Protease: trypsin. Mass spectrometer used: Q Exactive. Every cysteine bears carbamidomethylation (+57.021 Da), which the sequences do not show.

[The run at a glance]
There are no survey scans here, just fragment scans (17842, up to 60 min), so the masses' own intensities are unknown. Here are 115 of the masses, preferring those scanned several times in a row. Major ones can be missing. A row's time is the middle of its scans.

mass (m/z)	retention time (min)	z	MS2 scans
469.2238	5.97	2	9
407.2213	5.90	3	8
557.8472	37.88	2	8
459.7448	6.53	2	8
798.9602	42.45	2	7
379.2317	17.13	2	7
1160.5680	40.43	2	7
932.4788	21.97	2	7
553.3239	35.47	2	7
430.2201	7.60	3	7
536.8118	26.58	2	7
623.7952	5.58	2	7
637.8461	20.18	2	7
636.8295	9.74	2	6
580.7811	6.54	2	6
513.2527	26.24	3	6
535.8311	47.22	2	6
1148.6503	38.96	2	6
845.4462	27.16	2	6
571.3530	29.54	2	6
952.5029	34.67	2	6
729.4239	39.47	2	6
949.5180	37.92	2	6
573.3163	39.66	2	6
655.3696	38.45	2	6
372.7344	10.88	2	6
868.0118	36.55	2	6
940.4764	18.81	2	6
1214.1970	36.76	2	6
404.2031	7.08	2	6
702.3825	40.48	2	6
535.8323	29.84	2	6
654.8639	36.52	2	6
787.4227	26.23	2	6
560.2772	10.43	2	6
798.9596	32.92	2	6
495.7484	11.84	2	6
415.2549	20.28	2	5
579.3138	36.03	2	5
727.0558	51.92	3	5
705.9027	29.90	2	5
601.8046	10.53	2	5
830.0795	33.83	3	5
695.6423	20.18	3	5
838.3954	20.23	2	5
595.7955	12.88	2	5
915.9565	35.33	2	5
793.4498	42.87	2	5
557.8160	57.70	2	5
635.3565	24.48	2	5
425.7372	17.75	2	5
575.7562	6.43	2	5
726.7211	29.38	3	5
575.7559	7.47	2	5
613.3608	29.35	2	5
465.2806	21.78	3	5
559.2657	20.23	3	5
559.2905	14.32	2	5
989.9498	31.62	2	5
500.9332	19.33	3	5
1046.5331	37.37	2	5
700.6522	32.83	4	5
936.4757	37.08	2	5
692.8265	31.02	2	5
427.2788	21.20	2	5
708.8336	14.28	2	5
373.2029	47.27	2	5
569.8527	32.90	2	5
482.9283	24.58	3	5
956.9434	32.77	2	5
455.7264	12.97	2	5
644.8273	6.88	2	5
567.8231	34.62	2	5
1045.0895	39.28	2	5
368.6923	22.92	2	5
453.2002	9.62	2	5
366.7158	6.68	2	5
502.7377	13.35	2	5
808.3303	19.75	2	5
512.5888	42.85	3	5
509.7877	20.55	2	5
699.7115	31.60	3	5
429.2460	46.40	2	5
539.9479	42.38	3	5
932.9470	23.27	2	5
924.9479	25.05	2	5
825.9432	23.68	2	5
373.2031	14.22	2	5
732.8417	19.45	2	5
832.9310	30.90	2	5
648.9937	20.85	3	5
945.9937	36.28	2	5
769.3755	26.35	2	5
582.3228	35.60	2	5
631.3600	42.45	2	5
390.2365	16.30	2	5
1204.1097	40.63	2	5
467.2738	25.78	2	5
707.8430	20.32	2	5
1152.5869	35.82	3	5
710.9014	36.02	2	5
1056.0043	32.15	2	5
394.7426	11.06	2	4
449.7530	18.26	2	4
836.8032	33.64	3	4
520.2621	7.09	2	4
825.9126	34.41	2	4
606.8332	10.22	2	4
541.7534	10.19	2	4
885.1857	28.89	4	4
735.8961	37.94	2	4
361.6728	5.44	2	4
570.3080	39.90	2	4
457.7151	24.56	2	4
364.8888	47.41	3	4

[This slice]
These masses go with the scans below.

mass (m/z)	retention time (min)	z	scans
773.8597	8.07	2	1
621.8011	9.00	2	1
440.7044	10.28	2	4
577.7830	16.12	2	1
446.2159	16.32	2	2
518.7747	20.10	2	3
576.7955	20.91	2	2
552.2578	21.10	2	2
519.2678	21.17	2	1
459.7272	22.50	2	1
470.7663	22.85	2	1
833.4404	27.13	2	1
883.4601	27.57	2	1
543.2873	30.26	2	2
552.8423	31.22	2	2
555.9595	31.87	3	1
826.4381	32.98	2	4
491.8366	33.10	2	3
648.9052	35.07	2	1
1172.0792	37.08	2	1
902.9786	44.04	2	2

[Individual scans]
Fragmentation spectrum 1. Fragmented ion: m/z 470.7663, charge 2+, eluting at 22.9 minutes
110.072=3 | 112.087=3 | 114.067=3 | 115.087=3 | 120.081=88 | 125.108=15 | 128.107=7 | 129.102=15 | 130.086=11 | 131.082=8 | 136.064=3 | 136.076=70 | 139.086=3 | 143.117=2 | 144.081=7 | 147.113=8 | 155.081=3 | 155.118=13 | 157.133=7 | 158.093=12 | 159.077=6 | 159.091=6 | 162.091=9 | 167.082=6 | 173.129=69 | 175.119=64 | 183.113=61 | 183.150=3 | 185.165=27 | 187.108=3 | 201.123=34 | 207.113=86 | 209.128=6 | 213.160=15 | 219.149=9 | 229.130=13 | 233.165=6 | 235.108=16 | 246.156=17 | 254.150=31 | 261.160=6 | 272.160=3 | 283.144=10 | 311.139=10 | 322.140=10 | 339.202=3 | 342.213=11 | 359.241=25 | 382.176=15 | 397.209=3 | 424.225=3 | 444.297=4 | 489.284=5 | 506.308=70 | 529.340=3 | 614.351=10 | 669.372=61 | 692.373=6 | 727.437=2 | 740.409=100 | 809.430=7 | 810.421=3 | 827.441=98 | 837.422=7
Candidate peptides:
* LSAYFLAR (99%)
Ions assigned: 740.41 y6, 827.44 y7, 120.08 imm. F, 207.11 internal AY-CO, 506.31 y4, 136.08 imm. Y, 173.13 a2, 175.12 y1, 669.37 y5, 183.11 b2-H2O, 201.12 b2, 254.15 b3-H2O, 359.24 y3, 246.16 y2, 235.11 internal AY, 382.18 internal AYF, 229.13 y2-NH3, 158.09 y1-NH3, 342.21 y3-NH3, 311.14 internal YF, 283.14 internal YF-CO, 322.14 internal SAY, 131.08 internal SA-CO, 809.43 y7-H2O, 261.16 internal FL, 233.17 internal FL-CO, 159.08 internal SA, 489.28 y4-NH3, 272.16 b3, 810.42 y7-NH3, 112.09 imm. R-NH3, 424.23 internal YFL

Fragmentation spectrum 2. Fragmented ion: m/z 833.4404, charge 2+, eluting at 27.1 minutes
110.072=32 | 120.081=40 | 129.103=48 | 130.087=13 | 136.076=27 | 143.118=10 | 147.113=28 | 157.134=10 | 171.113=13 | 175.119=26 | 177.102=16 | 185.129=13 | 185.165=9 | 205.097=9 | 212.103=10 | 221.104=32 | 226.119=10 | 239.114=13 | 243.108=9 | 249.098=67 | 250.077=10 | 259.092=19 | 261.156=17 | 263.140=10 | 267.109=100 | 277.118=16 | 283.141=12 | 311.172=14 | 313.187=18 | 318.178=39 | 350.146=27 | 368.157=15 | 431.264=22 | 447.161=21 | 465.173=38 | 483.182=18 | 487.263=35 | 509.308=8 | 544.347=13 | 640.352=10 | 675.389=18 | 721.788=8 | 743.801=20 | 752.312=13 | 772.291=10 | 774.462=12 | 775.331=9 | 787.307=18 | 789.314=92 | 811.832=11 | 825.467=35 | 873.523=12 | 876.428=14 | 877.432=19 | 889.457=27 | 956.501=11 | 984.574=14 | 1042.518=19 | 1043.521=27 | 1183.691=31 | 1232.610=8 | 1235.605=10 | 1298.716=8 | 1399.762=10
Candidate peptides:
* DHTDPNIVVMLIGNK (90%)
Ions assigned: 129.10 y1-H2O, 318.18 y3, 110.07 imm. H, 147.11 y1, 431.26 y4, 675.39 y6, 261.16 y2, 544.35 y5, 130.09 y1-NH3, 774.46 y7, 873.52 y8, 1235.61 b11, 775.33 b7-H2O

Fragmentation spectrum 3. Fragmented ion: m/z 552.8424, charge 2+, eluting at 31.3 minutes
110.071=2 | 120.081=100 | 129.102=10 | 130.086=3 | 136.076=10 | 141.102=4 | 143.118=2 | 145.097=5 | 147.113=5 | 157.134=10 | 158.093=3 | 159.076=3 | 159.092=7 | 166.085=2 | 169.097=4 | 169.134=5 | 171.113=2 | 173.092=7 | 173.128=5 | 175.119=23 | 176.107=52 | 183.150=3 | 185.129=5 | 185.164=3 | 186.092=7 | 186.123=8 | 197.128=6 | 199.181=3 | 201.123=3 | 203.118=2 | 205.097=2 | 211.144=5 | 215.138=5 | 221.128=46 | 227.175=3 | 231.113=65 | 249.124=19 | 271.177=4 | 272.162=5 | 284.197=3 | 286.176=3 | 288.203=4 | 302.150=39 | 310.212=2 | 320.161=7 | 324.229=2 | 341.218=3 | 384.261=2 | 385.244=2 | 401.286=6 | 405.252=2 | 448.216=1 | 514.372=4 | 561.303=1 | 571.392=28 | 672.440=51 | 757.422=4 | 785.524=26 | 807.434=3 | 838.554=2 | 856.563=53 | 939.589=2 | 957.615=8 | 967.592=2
Candidate peptides:
* FTALTGLLIR (99%)
Ions assigned: 120.08 imm. F, 231.11 b2-H2O, 856.56 y8, 672.44 y6, 221.13 a2, 302.15 b3-H2O, 571.39 y5, 785.52 y7, 175.12 y1, 249.12 b2, 157.13 internal AL-CO, 957.62 y9, 173.09 internal TA, 320.16 b3, 197.13 internal LT-H2O, 401.29 y3, 185.13 internal AL, 145.10 internal TA-CO, 272.16 internal LTG, 215.14 internal LT, 288.20 y2, 271.18 y2-NH3, 514.37 y4, 286.18 internal TAL, 199.18 internal LL-CO, 284.20 internal GLL, 159.08 internal TG, 158.09 y1-NH3, 227.18 internal LL, 385.24 internal LTGL, 838.55 y8-H2O, 384.26 y3-NH3, 171.11 internal GL, 143.12 internal GL-CO

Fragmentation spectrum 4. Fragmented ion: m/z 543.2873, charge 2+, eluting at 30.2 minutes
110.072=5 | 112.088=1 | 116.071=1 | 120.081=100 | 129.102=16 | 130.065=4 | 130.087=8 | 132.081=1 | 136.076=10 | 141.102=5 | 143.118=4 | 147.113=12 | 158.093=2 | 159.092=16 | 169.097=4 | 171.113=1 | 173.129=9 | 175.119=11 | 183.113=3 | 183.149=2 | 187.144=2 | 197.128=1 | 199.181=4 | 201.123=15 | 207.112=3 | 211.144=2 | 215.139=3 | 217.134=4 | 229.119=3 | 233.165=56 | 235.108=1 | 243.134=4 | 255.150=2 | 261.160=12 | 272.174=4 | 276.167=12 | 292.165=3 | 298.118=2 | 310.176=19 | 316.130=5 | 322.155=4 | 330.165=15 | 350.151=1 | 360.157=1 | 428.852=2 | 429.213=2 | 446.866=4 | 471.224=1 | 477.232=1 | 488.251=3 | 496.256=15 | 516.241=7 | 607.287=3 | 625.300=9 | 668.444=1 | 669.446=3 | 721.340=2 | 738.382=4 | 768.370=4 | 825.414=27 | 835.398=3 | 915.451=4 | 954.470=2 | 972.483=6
Candidate peptides:
* LFSIEWYK (99%)
Ions assigned: 120.08 imm. F, 233.17 a2, 825.41 y6, 310.18 y2, 159.09 imm. W, 129.10 y1-H2O, 330.17 internal SIE, 201.12 internal SI, 496.26 y3, 261.16 b2, 147.11 y1, 136.08 imm. Y, 173.13 internal SI-CO, 625.30 y4, 130.09 y1-NH3, 972.48 y7, 316.13 internal EW, 322.16 internal WY-CO, 738.38 y5, 243.13 internal IE, 607.29 y4-H2O, 292.17 y2-H2O, 215.14 internal IE-CO, 207.11 internal FS-CO, 183.11 internal SI-H2O, 298.12 internal EW-H2O, 954.47 y7-H2O, 429.21 internal IEW, 350.15 internal WY, 235.11 internal FS, 477.23 internal FSIE

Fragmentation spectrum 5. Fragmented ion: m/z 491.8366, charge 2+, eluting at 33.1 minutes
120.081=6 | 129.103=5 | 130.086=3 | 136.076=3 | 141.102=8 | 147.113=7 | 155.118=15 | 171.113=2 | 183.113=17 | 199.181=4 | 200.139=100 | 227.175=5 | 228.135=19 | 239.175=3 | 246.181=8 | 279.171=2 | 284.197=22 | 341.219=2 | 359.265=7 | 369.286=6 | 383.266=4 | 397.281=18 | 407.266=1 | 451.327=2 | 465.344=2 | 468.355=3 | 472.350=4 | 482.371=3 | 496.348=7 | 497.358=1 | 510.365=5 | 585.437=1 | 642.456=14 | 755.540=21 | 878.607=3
Candidate peptides:
* NIIGLLLVK (98%)
Ions assigned: 200.14 a2, 284.20 internal IIG, 755.54 y7, 228.14 b2, 397.28 internal IIGL, 642.46 y6, 246.18 y2, 147.11 y1, 359.27 y3, 227.18 internal II, 129.10 y1-H2O, 199.18 internal II-CO, 472.35 y4, 130.09 y1-NH3, 171.11 internal IG, 341.22 b3, 585.44 y5

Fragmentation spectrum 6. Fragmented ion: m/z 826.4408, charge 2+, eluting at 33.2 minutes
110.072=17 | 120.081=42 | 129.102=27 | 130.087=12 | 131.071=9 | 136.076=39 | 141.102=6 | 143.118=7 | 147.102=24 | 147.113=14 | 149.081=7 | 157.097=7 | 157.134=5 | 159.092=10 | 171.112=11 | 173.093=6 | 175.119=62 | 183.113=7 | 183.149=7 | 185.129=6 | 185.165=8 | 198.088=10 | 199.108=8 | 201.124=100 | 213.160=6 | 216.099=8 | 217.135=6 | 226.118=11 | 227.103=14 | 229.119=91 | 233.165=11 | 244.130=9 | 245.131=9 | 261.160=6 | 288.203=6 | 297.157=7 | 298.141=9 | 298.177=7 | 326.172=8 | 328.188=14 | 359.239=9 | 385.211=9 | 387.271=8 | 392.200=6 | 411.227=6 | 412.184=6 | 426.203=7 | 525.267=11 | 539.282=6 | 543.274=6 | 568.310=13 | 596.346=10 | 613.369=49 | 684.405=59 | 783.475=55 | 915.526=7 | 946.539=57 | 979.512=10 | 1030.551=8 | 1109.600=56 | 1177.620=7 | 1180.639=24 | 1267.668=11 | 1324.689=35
Candidate peptides:
* DIVGSAYYVAPEVLR (90%)
* DLVGSAYYVAPEVLR (10%)
The sequence fits with Ile and with Leu.
Ions assigned, taking the likeliest candidate: 201.12 a2, 229.12 b2, 175.12 y1, 684.41 y6, 946.54 y8, 1109.60 y9, 783.48 y7, 613.37 y5, 136.08 imm. Y, 1324.69 y12, 129.10 internal VG-CO, 1180.64 y10, 328.19 b3, 227.10 internal PE, 1267.67 y11, 525.27 b6-H2O, 171.11 internal VA, 226.12 internal VGS-H2O, 198.09 internal GSA-H2O, 596.35 y5-NH3, 385.21 b4, 298.14 internal APE, 244.13 internal VGS, 387.27 y3, 199.11 internal PE-CO, 185.17 internal IV-CO, 216.10 internal GSA, 326.17 internal PEV, 143.12 internal VA-CO, 157.10 internal VG, 426.20 internal YYV, 213.16 internal IV, 543.27 b6, 288.20 y2

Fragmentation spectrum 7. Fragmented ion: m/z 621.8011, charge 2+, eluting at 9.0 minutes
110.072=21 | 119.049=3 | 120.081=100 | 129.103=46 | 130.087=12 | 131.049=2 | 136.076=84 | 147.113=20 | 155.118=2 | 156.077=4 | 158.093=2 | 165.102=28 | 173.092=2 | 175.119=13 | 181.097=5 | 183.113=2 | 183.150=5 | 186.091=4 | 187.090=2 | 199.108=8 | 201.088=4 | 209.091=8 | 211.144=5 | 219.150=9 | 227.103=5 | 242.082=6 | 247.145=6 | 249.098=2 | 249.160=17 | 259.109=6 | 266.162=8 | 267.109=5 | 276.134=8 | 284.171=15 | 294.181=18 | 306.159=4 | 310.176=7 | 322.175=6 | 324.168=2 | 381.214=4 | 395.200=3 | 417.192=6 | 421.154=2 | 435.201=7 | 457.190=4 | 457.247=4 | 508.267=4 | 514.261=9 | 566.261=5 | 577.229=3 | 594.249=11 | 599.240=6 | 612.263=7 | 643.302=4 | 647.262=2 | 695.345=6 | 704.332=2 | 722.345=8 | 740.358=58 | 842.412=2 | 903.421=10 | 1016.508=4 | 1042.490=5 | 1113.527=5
Candidate peptides:
* EPLYPETEHK (99%)
Ions assigned: 136.08 imm. Y, 740.36 y6, 129.10 y1-H2O, 110.07 imm. H, 147.11 y1, 284.17 y2, 130.09 y1-NH3, 594.25 internal PETEH, 903.42 y7, 514.26 y4, 209.09 b2-H2O, 199.11 a2, 266.16 y2-H2O, 722.35 y6-H2O, 322.18 b3-H2O, 211.14 internal PL, 267.11 internal EH, 227.10 b2, 183.15 internal PL-CO, 643.30 y5, 1016.51 y8, 395.20 y3-H2O, 249.10 internal EH-H2O

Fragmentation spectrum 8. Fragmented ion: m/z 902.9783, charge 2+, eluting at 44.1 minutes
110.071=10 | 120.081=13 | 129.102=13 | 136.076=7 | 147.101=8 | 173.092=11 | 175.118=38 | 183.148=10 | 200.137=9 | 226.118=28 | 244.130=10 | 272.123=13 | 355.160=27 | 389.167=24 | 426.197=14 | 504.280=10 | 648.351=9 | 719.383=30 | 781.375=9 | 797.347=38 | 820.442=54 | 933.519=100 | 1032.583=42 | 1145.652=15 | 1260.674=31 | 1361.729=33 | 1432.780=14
Candidate peptides:
* DGVTATDLVLTATQMLR (99%)
Ions assigned: 933.52 y8, 820.44 y7, 1032.58 y9, 175.12 y1, 1361.73 y12, 1260.67 y11, 719.38 y6, 355.16 b4-H2O, 389.17 internal TATD, 1145.65 y10, 426.20 b5-H2O, 1432.78 y13, 272.12 b3, 173.09 internal TA, 244.13 a3, 648.35 y5

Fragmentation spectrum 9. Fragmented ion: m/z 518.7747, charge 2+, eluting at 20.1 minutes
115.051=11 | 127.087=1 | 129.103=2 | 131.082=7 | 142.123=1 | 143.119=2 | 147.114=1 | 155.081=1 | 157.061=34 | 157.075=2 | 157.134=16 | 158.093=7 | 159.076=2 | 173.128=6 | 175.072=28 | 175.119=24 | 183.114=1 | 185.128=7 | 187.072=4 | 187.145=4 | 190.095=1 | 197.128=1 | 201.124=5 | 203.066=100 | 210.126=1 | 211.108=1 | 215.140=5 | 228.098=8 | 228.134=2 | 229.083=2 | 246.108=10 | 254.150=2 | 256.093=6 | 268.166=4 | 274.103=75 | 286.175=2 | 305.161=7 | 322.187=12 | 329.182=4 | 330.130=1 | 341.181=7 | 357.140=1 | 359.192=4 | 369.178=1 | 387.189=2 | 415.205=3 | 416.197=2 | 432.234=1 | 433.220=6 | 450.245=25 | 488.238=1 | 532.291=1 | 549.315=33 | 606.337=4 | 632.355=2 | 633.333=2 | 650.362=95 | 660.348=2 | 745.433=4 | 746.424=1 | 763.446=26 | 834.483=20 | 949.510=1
Candidate peptides:
* SDALTVQFR (99%)
Ions assigned: 203.07 b2, 650.36 y5, 274.10 b3, 549.32 y4, 175.07 a2, 763.45 y6, 450.25 y3, 175.12 y1, 834.48 y7, 157.13 internal AL-CO, 322.19 y2, 246.11 a3, 305.16 y2-NH3, 185.13 internal AL, 158.09 y1-NH3, 433.22 y3-NH3, 173.13 internal TV-CO, 256.09 b3-H2O, 201.12 internal TV, 215.14 internal LT, 187.15 internal LT-CO, 187.07 internal DA, 745.43 y6-H2O, 268.17 internal ALT-H2O, 359.19 a4, 329.18 internal TVQ, 387.19 b4, 633.33 y5-NH3, 159.08 internal DA-CO, 228.13 internal VQ, 286.18 internal ALT, 632.36 y5-H2O, 183.11 internal TV-H2O, 746.42 y6-NH3, 197.13 internal LT-H2O, 949.51 y8, 532.29 y4-NH3, 488.24 b5, 432.23 y3-H2O, 369.18 b4-H2O

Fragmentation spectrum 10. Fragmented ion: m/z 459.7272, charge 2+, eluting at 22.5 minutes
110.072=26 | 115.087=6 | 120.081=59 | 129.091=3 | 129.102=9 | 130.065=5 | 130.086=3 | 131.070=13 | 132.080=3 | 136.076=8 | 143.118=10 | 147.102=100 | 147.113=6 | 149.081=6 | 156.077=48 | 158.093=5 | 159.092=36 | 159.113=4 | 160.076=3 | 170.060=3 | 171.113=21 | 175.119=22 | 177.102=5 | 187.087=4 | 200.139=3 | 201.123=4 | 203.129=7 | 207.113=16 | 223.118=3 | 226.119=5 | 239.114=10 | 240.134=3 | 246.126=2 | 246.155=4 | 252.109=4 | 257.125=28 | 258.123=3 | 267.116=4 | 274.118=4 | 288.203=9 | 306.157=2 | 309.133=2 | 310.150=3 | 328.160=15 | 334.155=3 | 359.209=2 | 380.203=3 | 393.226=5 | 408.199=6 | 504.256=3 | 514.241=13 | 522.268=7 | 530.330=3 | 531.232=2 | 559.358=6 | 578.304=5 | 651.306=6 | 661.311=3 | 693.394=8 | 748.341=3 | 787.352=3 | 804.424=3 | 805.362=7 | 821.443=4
Candidate peptides:
* LGSFWATH (99%)
Ions assigned: 120.08 imm. F, 156.08 y1, 159.09 imm. W, 257.13 y2, 110.07 imm. H, 171.11 b2, 328.16 y3, 514.24 y4, 143.12 a2, 239.11 y2-H2O, 805.36 y7, 334.16 internal FW, 787.35 y7-H2O, 661.31 y5, 240.13 b3-H2O, 310.15 y3-H2O, 258.12 internal WA, 748.34 y6
Probable second peptide in the scan: HNGVLGFEEFAR [z=3] - 175.12 y1, 246.16 y2, 252.11 b2, 309.13 b3, 393.23 y3, 408.20 b4, 522.27 y4, 578.30 b6, 651.31 y5

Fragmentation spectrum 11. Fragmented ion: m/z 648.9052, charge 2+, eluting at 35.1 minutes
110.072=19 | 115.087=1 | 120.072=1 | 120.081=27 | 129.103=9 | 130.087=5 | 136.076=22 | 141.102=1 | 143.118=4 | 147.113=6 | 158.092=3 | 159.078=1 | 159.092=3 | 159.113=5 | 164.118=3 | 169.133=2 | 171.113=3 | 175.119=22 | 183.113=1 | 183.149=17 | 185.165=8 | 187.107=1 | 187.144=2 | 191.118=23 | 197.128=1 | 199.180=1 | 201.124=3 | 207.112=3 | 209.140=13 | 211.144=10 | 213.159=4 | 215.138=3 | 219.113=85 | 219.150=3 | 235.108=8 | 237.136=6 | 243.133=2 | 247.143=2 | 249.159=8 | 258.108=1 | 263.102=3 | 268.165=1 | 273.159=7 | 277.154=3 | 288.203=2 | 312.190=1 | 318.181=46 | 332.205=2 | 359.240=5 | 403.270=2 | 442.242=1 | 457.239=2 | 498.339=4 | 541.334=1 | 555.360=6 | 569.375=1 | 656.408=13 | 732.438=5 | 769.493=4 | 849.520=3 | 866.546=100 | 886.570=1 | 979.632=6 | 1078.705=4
Candidate peptides:
* AFVIPITGPLIR (99%)
Ions assigned: 866.55 y8, 219.11 b2, 318.18 b3, 120.08 imm. F, 191.12 a2, 175.12 y1, 183.15 internal IP-CO, 656.41 y6, 211.14 internal IP, 185.17 internal VI-CO, 979.63 y9, 555.36 y5, 769.49 y7, 213.16 internal VI, 1078.71 y10, 498.34 y4, 215.14 internal IT, 219.15 internal FV-CO, 849.52 y8-NH3, 158.09 y1-NH3, 288.20 y2, 247.14 internal FV, 187.14 internal IT-CO, 197.13 internal IT-H2O, 159.08 internal TG, 268.17 internal GPL, 312.19 internal PIT

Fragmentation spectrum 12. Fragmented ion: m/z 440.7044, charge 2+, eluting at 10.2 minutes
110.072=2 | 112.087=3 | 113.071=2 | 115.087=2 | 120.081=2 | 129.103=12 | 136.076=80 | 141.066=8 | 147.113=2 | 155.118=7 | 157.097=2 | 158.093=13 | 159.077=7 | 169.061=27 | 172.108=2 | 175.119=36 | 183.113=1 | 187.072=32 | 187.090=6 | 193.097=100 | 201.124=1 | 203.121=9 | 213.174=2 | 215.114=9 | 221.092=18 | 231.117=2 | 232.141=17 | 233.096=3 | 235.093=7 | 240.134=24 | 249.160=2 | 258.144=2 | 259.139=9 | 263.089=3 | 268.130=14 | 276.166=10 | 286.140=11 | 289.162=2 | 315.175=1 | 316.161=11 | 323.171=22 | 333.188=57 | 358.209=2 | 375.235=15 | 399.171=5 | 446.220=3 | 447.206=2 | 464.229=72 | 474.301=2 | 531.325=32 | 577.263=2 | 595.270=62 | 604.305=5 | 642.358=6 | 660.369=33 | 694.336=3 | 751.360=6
Candidate peptides:
* EGVMMTGR (99%)
Ions assigned: 464.23 y4, 595.27 y5, 333.19 y3, 175.12 y1, 187.07 b2, 169.06 b2-H2O, 232.14 y2, 268.13 b3-H2O, 158.09 y1-NH3, 129.10 internal GV-CO, 316.16 y3-NH3, 286.14 b3, 203.12 internal VM-CO, 215.11 y2-NH3, 159.08 a2, 235.09 internal MM-CO, 751.36 y7, 399.17 b4-H2O, 263.09 internal MM, 112.09 imm. R-NH3, 694.34 y6, 233.10 internal MT, 446.22 y4-H2O, 157.10 internal GV, 447.21 y4-NH3, 258.14 a3, 577.26 y5-H2O, 231.12 internal VM, 315.18 y3-H2O

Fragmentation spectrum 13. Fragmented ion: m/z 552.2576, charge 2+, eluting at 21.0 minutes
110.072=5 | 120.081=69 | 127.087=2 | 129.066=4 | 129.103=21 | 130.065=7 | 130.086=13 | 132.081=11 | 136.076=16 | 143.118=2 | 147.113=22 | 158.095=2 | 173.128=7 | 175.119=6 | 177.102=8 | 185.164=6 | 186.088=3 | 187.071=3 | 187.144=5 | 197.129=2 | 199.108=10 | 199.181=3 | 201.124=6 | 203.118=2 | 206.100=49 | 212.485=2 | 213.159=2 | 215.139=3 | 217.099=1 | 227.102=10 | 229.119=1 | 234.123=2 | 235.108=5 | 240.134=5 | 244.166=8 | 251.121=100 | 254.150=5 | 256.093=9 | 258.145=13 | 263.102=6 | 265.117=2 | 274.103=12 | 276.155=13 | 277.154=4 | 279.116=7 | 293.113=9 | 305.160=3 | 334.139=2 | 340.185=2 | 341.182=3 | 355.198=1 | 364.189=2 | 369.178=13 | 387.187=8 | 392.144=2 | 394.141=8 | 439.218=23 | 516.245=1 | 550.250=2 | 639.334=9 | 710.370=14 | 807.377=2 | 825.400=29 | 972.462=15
Candidate peptides:
* MFDASLYEK (99%)
Ions assigned: 251.12 a2, 120.08 imm. F, 825.40 y7, 439.22 y3, 147.11 y1, 129.10 y1-H2O, 136.08 imm. Y, 972.46 y8, 710.37 y6, 130.09 y1-NH3, 258.15 y2-H2O, 276.16 y2, 274.10 internal DAS, 256.09 internal DAS-H2O, 293.11 internal YE, 639.33 y5, 387.19 internal DASL, 394.14 b3, 279.12 b2, 173.13 internal SL-CO, 201.12 internal SL, 263.10 internal FD, 235.11 internal FD-CO, 277.15 internal LY, 187.07 internal DA, 334.14 internal FDA, 265.12 internal YE-CO, 364.19 internal SLY

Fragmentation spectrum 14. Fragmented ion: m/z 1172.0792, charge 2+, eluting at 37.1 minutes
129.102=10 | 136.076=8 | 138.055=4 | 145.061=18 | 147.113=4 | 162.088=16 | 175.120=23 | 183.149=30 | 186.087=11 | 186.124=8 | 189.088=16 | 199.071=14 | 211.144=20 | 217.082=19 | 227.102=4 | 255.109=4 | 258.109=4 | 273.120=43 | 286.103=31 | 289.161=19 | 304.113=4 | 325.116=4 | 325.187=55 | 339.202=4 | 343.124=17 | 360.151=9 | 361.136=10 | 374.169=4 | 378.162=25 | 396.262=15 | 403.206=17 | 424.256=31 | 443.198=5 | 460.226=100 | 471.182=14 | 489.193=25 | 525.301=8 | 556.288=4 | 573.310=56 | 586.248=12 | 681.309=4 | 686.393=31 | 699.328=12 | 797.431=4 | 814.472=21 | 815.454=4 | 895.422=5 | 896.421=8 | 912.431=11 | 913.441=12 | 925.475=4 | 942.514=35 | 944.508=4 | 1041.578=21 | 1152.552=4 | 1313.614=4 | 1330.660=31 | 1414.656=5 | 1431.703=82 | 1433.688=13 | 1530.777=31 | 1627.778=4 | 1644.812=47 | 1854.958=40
Candidate peptides:
* DTSGQPINVTCEVQQLLGNNR (90%)
Ions assigned: 460.23 y4, 1431.70 y12, 573.31 y5, 325.19 internal PIN, 1644.81 y14, 273.12 internal SGQ, 1854.96 y16, 942.51 y8, 1330.66 y11, 424.26 internal PINV, 686.39 y6, 286.10 b3-H2O, 1530.78 y13, 183.15 internal PI-CO, 489.19 b5, 175.12 y1, 1041.58 y9, 211.14 internal PI, 217.08 b2, 289.16 y2, 145.06 internal SG, 343.12 b4-H2O, 403.21 y3, 189.09 a2, 199.07 b2-H2O, 471.18 b5-H2O, 913.44 b9 iso1, 699.33 b7, 586.25 b6, 186.09 internal GQ, 912.43 b9, 361.14 b4, 525.30 internal PINVT, 895.42 b9-NH3, 443.20 y4-NH3, 1414.66 y12-NH3, 1627.78 y14-NH3, 797.43 y7-NH3, 374.17 internal TSGQ, 255.11 internal SGQ-H2O, 1313.61 y11-NH3, 339.20 internal QPI, 556.29 y5-NH3, 925.48 y8-NH3, 304.11 b3, 681.31 b7-H2O

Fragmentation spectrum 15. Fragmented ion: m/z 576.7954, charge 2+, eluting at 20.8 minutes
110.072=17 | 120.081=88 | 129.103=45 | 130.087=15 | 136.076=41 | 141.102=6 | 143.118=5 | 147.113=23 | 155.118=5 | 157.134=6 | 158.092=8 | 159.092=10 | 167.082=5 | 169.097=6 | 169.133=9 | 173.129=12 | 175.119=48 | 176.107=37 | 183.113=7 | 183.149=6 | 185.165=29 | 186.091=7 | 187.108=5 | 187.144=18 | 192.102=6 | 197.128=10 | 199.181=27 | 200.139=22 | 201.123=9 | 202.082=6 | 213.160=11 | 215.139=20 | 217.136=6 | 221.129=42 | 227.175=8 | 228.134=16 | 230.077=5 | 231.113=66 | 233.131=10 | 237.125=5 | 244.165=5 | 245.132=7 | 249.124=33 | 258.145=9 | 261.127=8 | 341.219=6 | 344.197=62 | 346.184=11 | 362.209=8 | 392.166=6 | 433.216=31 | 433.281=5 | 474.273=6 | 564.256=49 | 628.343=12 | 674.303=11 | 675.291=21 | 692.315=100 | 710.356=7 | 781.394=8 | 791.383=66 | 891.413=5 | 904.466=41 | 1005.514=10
Candidate peptides:
* FTLVNM[Oxidation]AANR (99%)
Ions assigned: 692.32 y6, 120.08 imm. F, 231.11 b2-H2O, 791.38 y7, 344.20 b3-H2O, 175.12 y1, 221.13 a2, 904.47 y8, 249.12 b2, 185.17 internal LV-CO, 675.29 y6-NH3, 215.14 internal TL, 187.14 internal TL-CO, 213.16 internal LV, 197.13 internal TL-H2O, 1005.51 y9, 158.09 y1-NH3, 362.21 b3

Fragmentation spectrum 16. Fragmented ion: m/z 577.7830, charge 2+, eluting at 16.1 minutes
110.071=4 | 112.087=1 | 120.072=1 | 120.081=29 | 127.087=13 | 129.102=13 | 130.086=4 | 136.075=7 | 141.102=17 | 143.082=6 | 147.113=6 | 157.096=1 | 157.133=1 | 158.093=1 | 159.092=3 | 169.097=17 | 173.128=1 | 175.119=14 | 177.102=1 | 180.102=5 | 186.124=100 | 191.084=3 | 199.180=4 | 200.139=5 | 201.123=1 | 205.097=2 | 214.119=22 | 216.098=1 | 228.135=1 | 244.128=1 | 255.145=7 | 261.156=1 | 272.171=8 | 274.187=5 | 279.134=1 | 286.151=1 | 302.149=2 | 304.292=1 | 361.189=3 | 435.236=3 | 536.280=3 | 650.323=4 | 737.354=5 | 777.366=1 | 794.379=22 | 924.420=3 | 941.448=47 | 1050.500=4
Candidate peptides:
* NVFGSNTYPR (99%)
Ions assigned: 186.12 a2, 941.45 y8, 120.08 imm. F, 794.38 y7, 214.12 b2, 175.12 y1, 272.17 y2, 255.15 y2-NH3, 136.08 imm. Y, 737.35 y6, 650.32 y5, 435.24 y3, 924.42 y8-NH3, 536.28 y4, 361.19 b3, 205.10 internal FG, 177.10 internal FG-CO, 158.09 y1-NH3, 216.10 internal NT, 112.09 imm. R-NH3

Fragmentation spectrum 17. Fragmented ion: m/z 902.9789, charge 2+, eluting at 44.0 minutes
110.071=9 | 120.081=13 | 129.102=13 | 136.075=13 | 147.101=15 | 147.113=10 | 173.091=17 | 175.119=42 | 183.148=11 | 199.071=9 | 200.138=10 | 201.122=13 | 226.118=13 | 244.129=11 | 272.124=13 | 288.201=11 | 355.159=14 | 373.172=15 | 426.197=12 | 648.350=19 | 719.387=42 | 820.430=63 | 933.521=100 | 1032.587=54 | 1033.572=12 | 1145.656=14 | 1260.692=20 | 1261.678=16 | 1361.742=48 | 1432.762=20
The same precursor as scan 8 and at about the same time. Recurring here: that scan's y6, y7, y8, y9, y10, y11, y12 and y13.
Candidate peptides:
* DGVTATDLVLTATQMLR (99%)
Ions assigned: 933.52 y8, 820.43 y7, 1032.59 y9, 1361.74 y12, 719.39 y6, 175.12 y1, 1260.69 y11, 1432.76 y13, 648.35 y5, 173.09 internal TA, 373.17 b4, 355.16 b4-H2O, 1145.66 y10, 272.12 b3, 201.12 internal VT, 426.20 b5-H2O, 288.20 y2, 244.13 a3

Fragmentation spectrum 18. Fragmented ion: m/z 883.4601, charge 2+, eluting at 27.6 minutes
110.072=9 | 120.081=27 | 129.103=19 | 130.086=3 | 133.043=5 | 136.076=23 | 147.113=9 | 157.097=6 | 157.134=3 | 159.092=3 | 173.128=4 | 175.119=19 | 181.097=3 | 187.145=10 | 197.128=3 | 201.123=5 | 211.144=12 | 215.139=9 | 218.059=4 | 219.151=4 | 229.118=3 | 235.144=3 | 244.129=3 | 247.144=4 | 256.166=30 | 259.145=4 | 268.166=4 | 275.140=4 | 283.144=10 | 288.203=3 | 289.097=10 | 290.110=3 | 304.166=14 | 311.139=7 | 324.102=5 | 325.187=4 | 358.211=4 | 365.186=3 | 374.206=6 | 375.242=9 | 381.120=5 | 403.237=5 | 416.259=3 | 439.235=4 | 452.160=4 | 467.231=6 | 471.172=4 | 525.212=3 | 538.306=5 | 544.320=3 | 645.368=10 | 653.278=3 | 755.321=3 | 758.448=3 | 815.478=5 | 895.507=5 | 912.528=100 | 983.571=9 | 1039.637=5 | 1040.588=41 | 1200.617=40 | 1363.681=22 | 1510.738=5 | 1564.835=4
Candidate peptides:
* VGVFYCGAPGLTQQLR (99%)
Ions assigned: 912.53 y8, 1040.59 y10, 1200.62 y11, 256.17 b3, 120.08 imm. F, 136.08 imm. Y, 1363.68 y12, 175.12 y1, 129.10 a2, 304.17 internal GVF, 289.10 internal CGA, 283.14 internal FY-CO, 645.37 y5, 187.15 internal LT-CO, 375.24 a4, 983.57 y9, 215.14 internal LT, 311.14 internal FY, 467.23 internal GVFY, 157.10 b2, 133.04 imm. C(cam), 324.10 internal YC, 815.48 y7, 895.51 y8-NH3, 1510.74 y13, 403.24 b4, 247.14 internal VF, 219.15 internal VF-CO, 452.16 internal YCGA, 268.17 internal PGL, 471.17 internal FYC, 218.06 internal CG, 197.13 internal LT-H2O, 288.20 y2, 416.26 y3, 544.32 y4, 758.45 y6

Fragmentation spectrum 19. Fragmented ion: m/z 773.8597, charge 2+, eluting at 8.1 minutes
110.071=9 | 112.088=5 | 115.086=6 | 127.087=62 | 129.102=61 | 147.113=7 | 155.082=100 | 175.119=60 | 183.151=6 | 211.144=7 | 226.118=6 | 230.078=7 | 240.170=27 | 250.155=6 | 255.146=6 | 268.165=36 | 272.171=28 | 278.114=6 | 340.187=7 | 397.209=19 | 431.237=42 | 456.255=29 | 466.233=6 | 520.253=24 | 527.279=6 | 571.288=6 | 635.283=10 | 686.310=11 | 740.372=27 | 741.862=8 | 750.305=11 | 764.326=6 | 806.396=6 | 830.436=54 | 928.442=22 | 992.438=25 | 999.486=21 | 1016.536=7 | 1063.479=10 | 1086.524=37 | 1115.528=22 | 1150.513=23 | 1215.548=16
Candidate peptides: not identified

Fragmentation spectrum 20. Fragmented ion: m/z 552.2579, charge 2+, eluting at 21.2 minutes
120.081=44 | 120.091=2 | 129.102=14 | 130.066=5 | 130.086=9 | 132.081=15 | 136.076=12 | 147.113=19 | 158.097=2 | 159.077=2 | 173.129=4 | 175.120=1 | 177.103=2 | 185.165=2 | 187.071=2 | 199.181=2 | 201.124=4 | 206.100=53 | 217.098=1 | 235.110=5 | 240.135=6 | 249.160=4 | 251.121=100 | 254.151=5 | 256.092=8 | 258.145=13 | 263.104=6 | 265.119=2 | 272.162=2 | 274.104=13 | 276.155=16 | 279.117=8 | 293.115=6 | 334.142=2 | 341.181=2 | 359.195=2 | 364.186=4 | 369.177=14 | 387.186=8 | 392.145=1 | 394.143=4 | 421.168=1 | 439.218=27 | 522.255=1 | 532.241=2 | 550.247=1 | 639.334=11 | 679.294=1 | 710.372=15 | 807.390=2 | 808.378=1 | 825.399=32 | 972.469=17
The same precursor as scan 13 and at about the same time. The peaks in common include that scan's b3, y1, y2, y3, y5, y6, y7 and y8.
Candidate peptides:
* MFDASLYEK (99%)
Ions assigned: 251.12 a2, 120.08 imm. F, 825.40 y7, 439.22 y3, 147.11 y1, 972.47 y8, 276.16 y2, 710.37 y6, 129.10 y1-H2O, 258.15 y2-H2O, 274.10 internal DAS, 136.08 imm. Y, 639.33 y5, 130.09 y1-NH3, 256.09 internal DAS-H2O, 387.19 internal DASL, 279.12 b2, 263.10 internal FD, 293.12 internal YE, 254.15 internal ASL-H2O, 235.11 internal FD-CO, 201.12 internal SL, 394.14 b3, 173.13 internal SL-CO, 364.19 internal SLY, 334.14 internal FDA, 159.08 internal AS, 187.07 internal DA, 265.12 internal YE-CO, 807.39 y7-H2O, 272.16 internal ASL, 421.17 internal FDAS, 808.38 y7-NH3

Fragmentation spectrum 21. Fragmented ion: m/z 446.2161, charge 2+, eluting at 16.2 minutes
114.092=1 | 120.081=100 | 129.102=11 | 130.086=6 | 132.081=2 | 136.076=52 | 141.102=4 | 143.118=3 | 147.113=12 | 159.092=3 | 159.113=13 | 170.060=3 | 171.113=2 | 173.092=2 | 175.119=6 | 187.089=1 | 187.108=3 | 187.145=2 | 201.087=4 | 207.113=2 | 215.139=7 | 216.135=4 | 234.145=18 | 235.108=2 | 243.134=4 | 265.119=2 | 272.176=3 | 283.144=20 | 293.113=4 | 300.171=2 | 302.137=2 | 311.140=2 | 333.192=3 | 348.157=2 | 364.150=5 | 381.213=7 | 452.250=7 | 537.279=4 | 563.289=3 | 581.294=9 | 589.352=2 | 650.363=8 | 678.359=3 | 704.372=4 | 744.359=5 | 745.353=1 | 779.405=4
Candidate peptides:
* FYEAFSK (99%)
Ions assigned: 120.08 imm. F, 136.08 imm. Y, 283.14 a2, 234.15 y2, 147.11 y1, 129.10 y1-H2O, 581.29 y5, 381.21 y3, 452.25 y4, 130.09 y1-NH3, 364.15 internal YEA, 744.36 y6, 216.14 y2-H2O, 293.11 internal YE, 201.09 internal EA, 563.29 y5-H2O, 311.14 b2, 235.11 internal FS, 207.11 internal FS-CO, 348.16 internal EAF, 265.12 internal YE-CO, 173.09 internal EA-CO

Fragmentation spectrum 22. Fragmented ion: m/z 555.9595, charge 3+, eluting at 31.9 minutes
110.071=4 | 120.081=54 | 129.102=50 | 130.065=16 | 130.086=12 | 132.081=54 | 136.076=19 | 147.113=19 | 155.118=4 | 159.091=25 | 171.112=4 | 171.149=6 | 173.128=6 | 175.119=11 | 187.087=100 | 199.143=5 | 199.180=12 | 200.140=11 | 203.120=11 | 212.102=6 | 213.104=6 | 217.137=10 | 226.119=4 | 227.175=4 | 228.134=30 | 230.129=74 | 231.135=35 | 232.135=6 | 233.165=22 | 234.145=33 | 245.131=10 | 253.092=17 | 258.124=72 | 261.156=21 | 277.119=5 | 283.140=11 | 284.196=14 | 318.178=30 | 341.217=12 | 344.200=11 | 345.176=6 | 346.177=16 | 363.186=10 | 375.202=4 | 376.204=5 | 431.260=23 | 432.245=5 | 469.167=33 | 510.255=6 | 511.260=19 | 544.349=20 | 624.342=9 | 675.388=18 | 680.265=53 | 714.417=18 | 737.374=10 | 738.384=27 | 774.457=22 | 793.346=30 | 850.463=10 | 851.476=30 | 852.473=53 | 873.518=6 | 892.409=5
The same neutral mass as scan 2, at another charge, but 5 min later. Shared peaks include scan 2's y1, y2, y3, y4, y5, y6, y7 and y8.
Candidate peptides:
* DHTDPNIVVMLIGNK (99%)
Ions assigned: 680.27 b6, 129.10 y1-H2O, 469.17 b4, 318.18 y3, 793.35 b7, 431.26 y4, 774.46 y7, 261.16 y2, 544.35 y5, 147.11 y1, 675.39 y6, 253.09 b2, 284.20 internal LIG, 130.09 y1-NH3, 344.20 internal VML, 873.52 y8, 892.41 b8, 110.07 imm. H

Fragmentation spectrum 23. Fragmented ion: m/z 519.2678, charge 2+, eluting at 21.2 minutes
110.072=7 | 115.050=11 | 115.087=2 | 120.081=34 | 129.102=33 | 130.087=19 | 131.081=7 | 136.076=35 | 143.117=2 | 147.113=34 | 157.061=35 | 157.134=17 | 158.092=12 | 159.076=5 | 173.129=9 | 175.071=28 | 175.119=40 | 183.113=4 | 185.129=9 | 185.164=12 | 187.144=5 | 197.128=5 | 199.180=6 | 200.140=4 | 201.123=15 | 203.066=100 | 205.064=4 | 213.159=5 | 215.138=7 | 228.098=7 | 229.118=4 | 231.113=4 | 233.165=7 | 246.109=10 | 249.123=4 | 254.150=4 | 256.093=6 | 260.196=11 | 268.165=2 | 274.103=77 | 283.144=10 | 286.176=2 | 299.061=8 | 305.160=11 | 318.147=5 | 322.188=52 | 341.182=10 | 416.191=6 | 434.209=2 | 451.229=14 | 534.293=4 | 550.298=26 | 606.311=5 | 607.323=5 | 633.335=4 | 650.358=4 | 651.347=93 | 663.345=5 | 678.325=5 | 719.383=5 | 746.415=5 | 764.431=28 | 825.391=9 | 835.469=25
Compared with scan 9, the neutral mass is about 0.99 Da heavier. The peaks in common include scan 9's b2, b3, y1 and y2. Shifted by that mass: scan 9's y3 to 451.23, y4 to 550.30, y5 to 651.35, y6 to 764.43, y7 to 835.47.
Candidate peptides:
* SDALTVQ[Deamidated]FR (99%)
Ions assigned: 203.07 b2, 651.35 y5, 274.10 b3, 322.19 y2, 175.12 y1, 120.08 imm. F, 764.43 y6, 175.07 a2, 550.30 y4, 835.47 y7, 157.13 internal AL-CO, 201.12 internal TV, 451.23 y3, 158.09 y1-NH3, 305.16 y2-NH3, 246.11 a3, 173.13 internal TV-CO, 185.13 internal AL, 215.14 internal LT, 256.09 b3-H2O, 746.42 y6-H2O, 197.13 internal LT-H2O, 187.14 internal LT-CO, 633.34 y5-H2O, 229.12 internal VQ[Deamidated], 183.11 internal TV-H2O, 268.17 internal ALT-H2O, 286.18 internal ALT

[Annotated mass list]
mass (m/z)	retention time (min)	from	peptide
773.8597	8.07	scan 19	unassigned
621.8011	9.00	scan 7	EPLYPETEHK
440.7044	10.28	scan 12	EGVMMTGR
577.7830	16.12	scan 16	NVFGSNTYPR
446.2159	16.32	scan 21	FYEAFSK
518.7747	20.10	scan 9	SDALTVQFR
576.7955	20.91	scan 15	FTLVNM[Oxidation]AANR
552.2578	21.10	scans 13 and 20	MFDASLYEK
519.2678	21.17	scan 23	SDALTVQ[Deamidated]FR
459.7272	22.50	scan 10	LGSFWATH
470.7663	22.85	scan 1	LSAYFLAR
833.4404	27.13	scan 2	DHTDPNIVVMLIGNK
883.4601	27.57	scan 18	VGVFYCGAPGLTQQLR
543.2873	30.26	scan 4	LFSIEWYK
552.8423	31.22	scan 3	FTALTGLLIR
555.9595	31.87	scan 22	DHTDPNIVVMLIGNK
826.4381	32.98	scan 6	DIVGSAYYVAPEVLR
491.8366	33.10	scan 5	NIIGLLLVK
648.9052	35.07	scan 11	AFVIPITGPLIR
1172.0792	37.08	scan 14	DTSGQPINVTCEVQQLLGNNR
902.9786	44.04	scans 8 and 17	DGVTATDLVLTATQMLR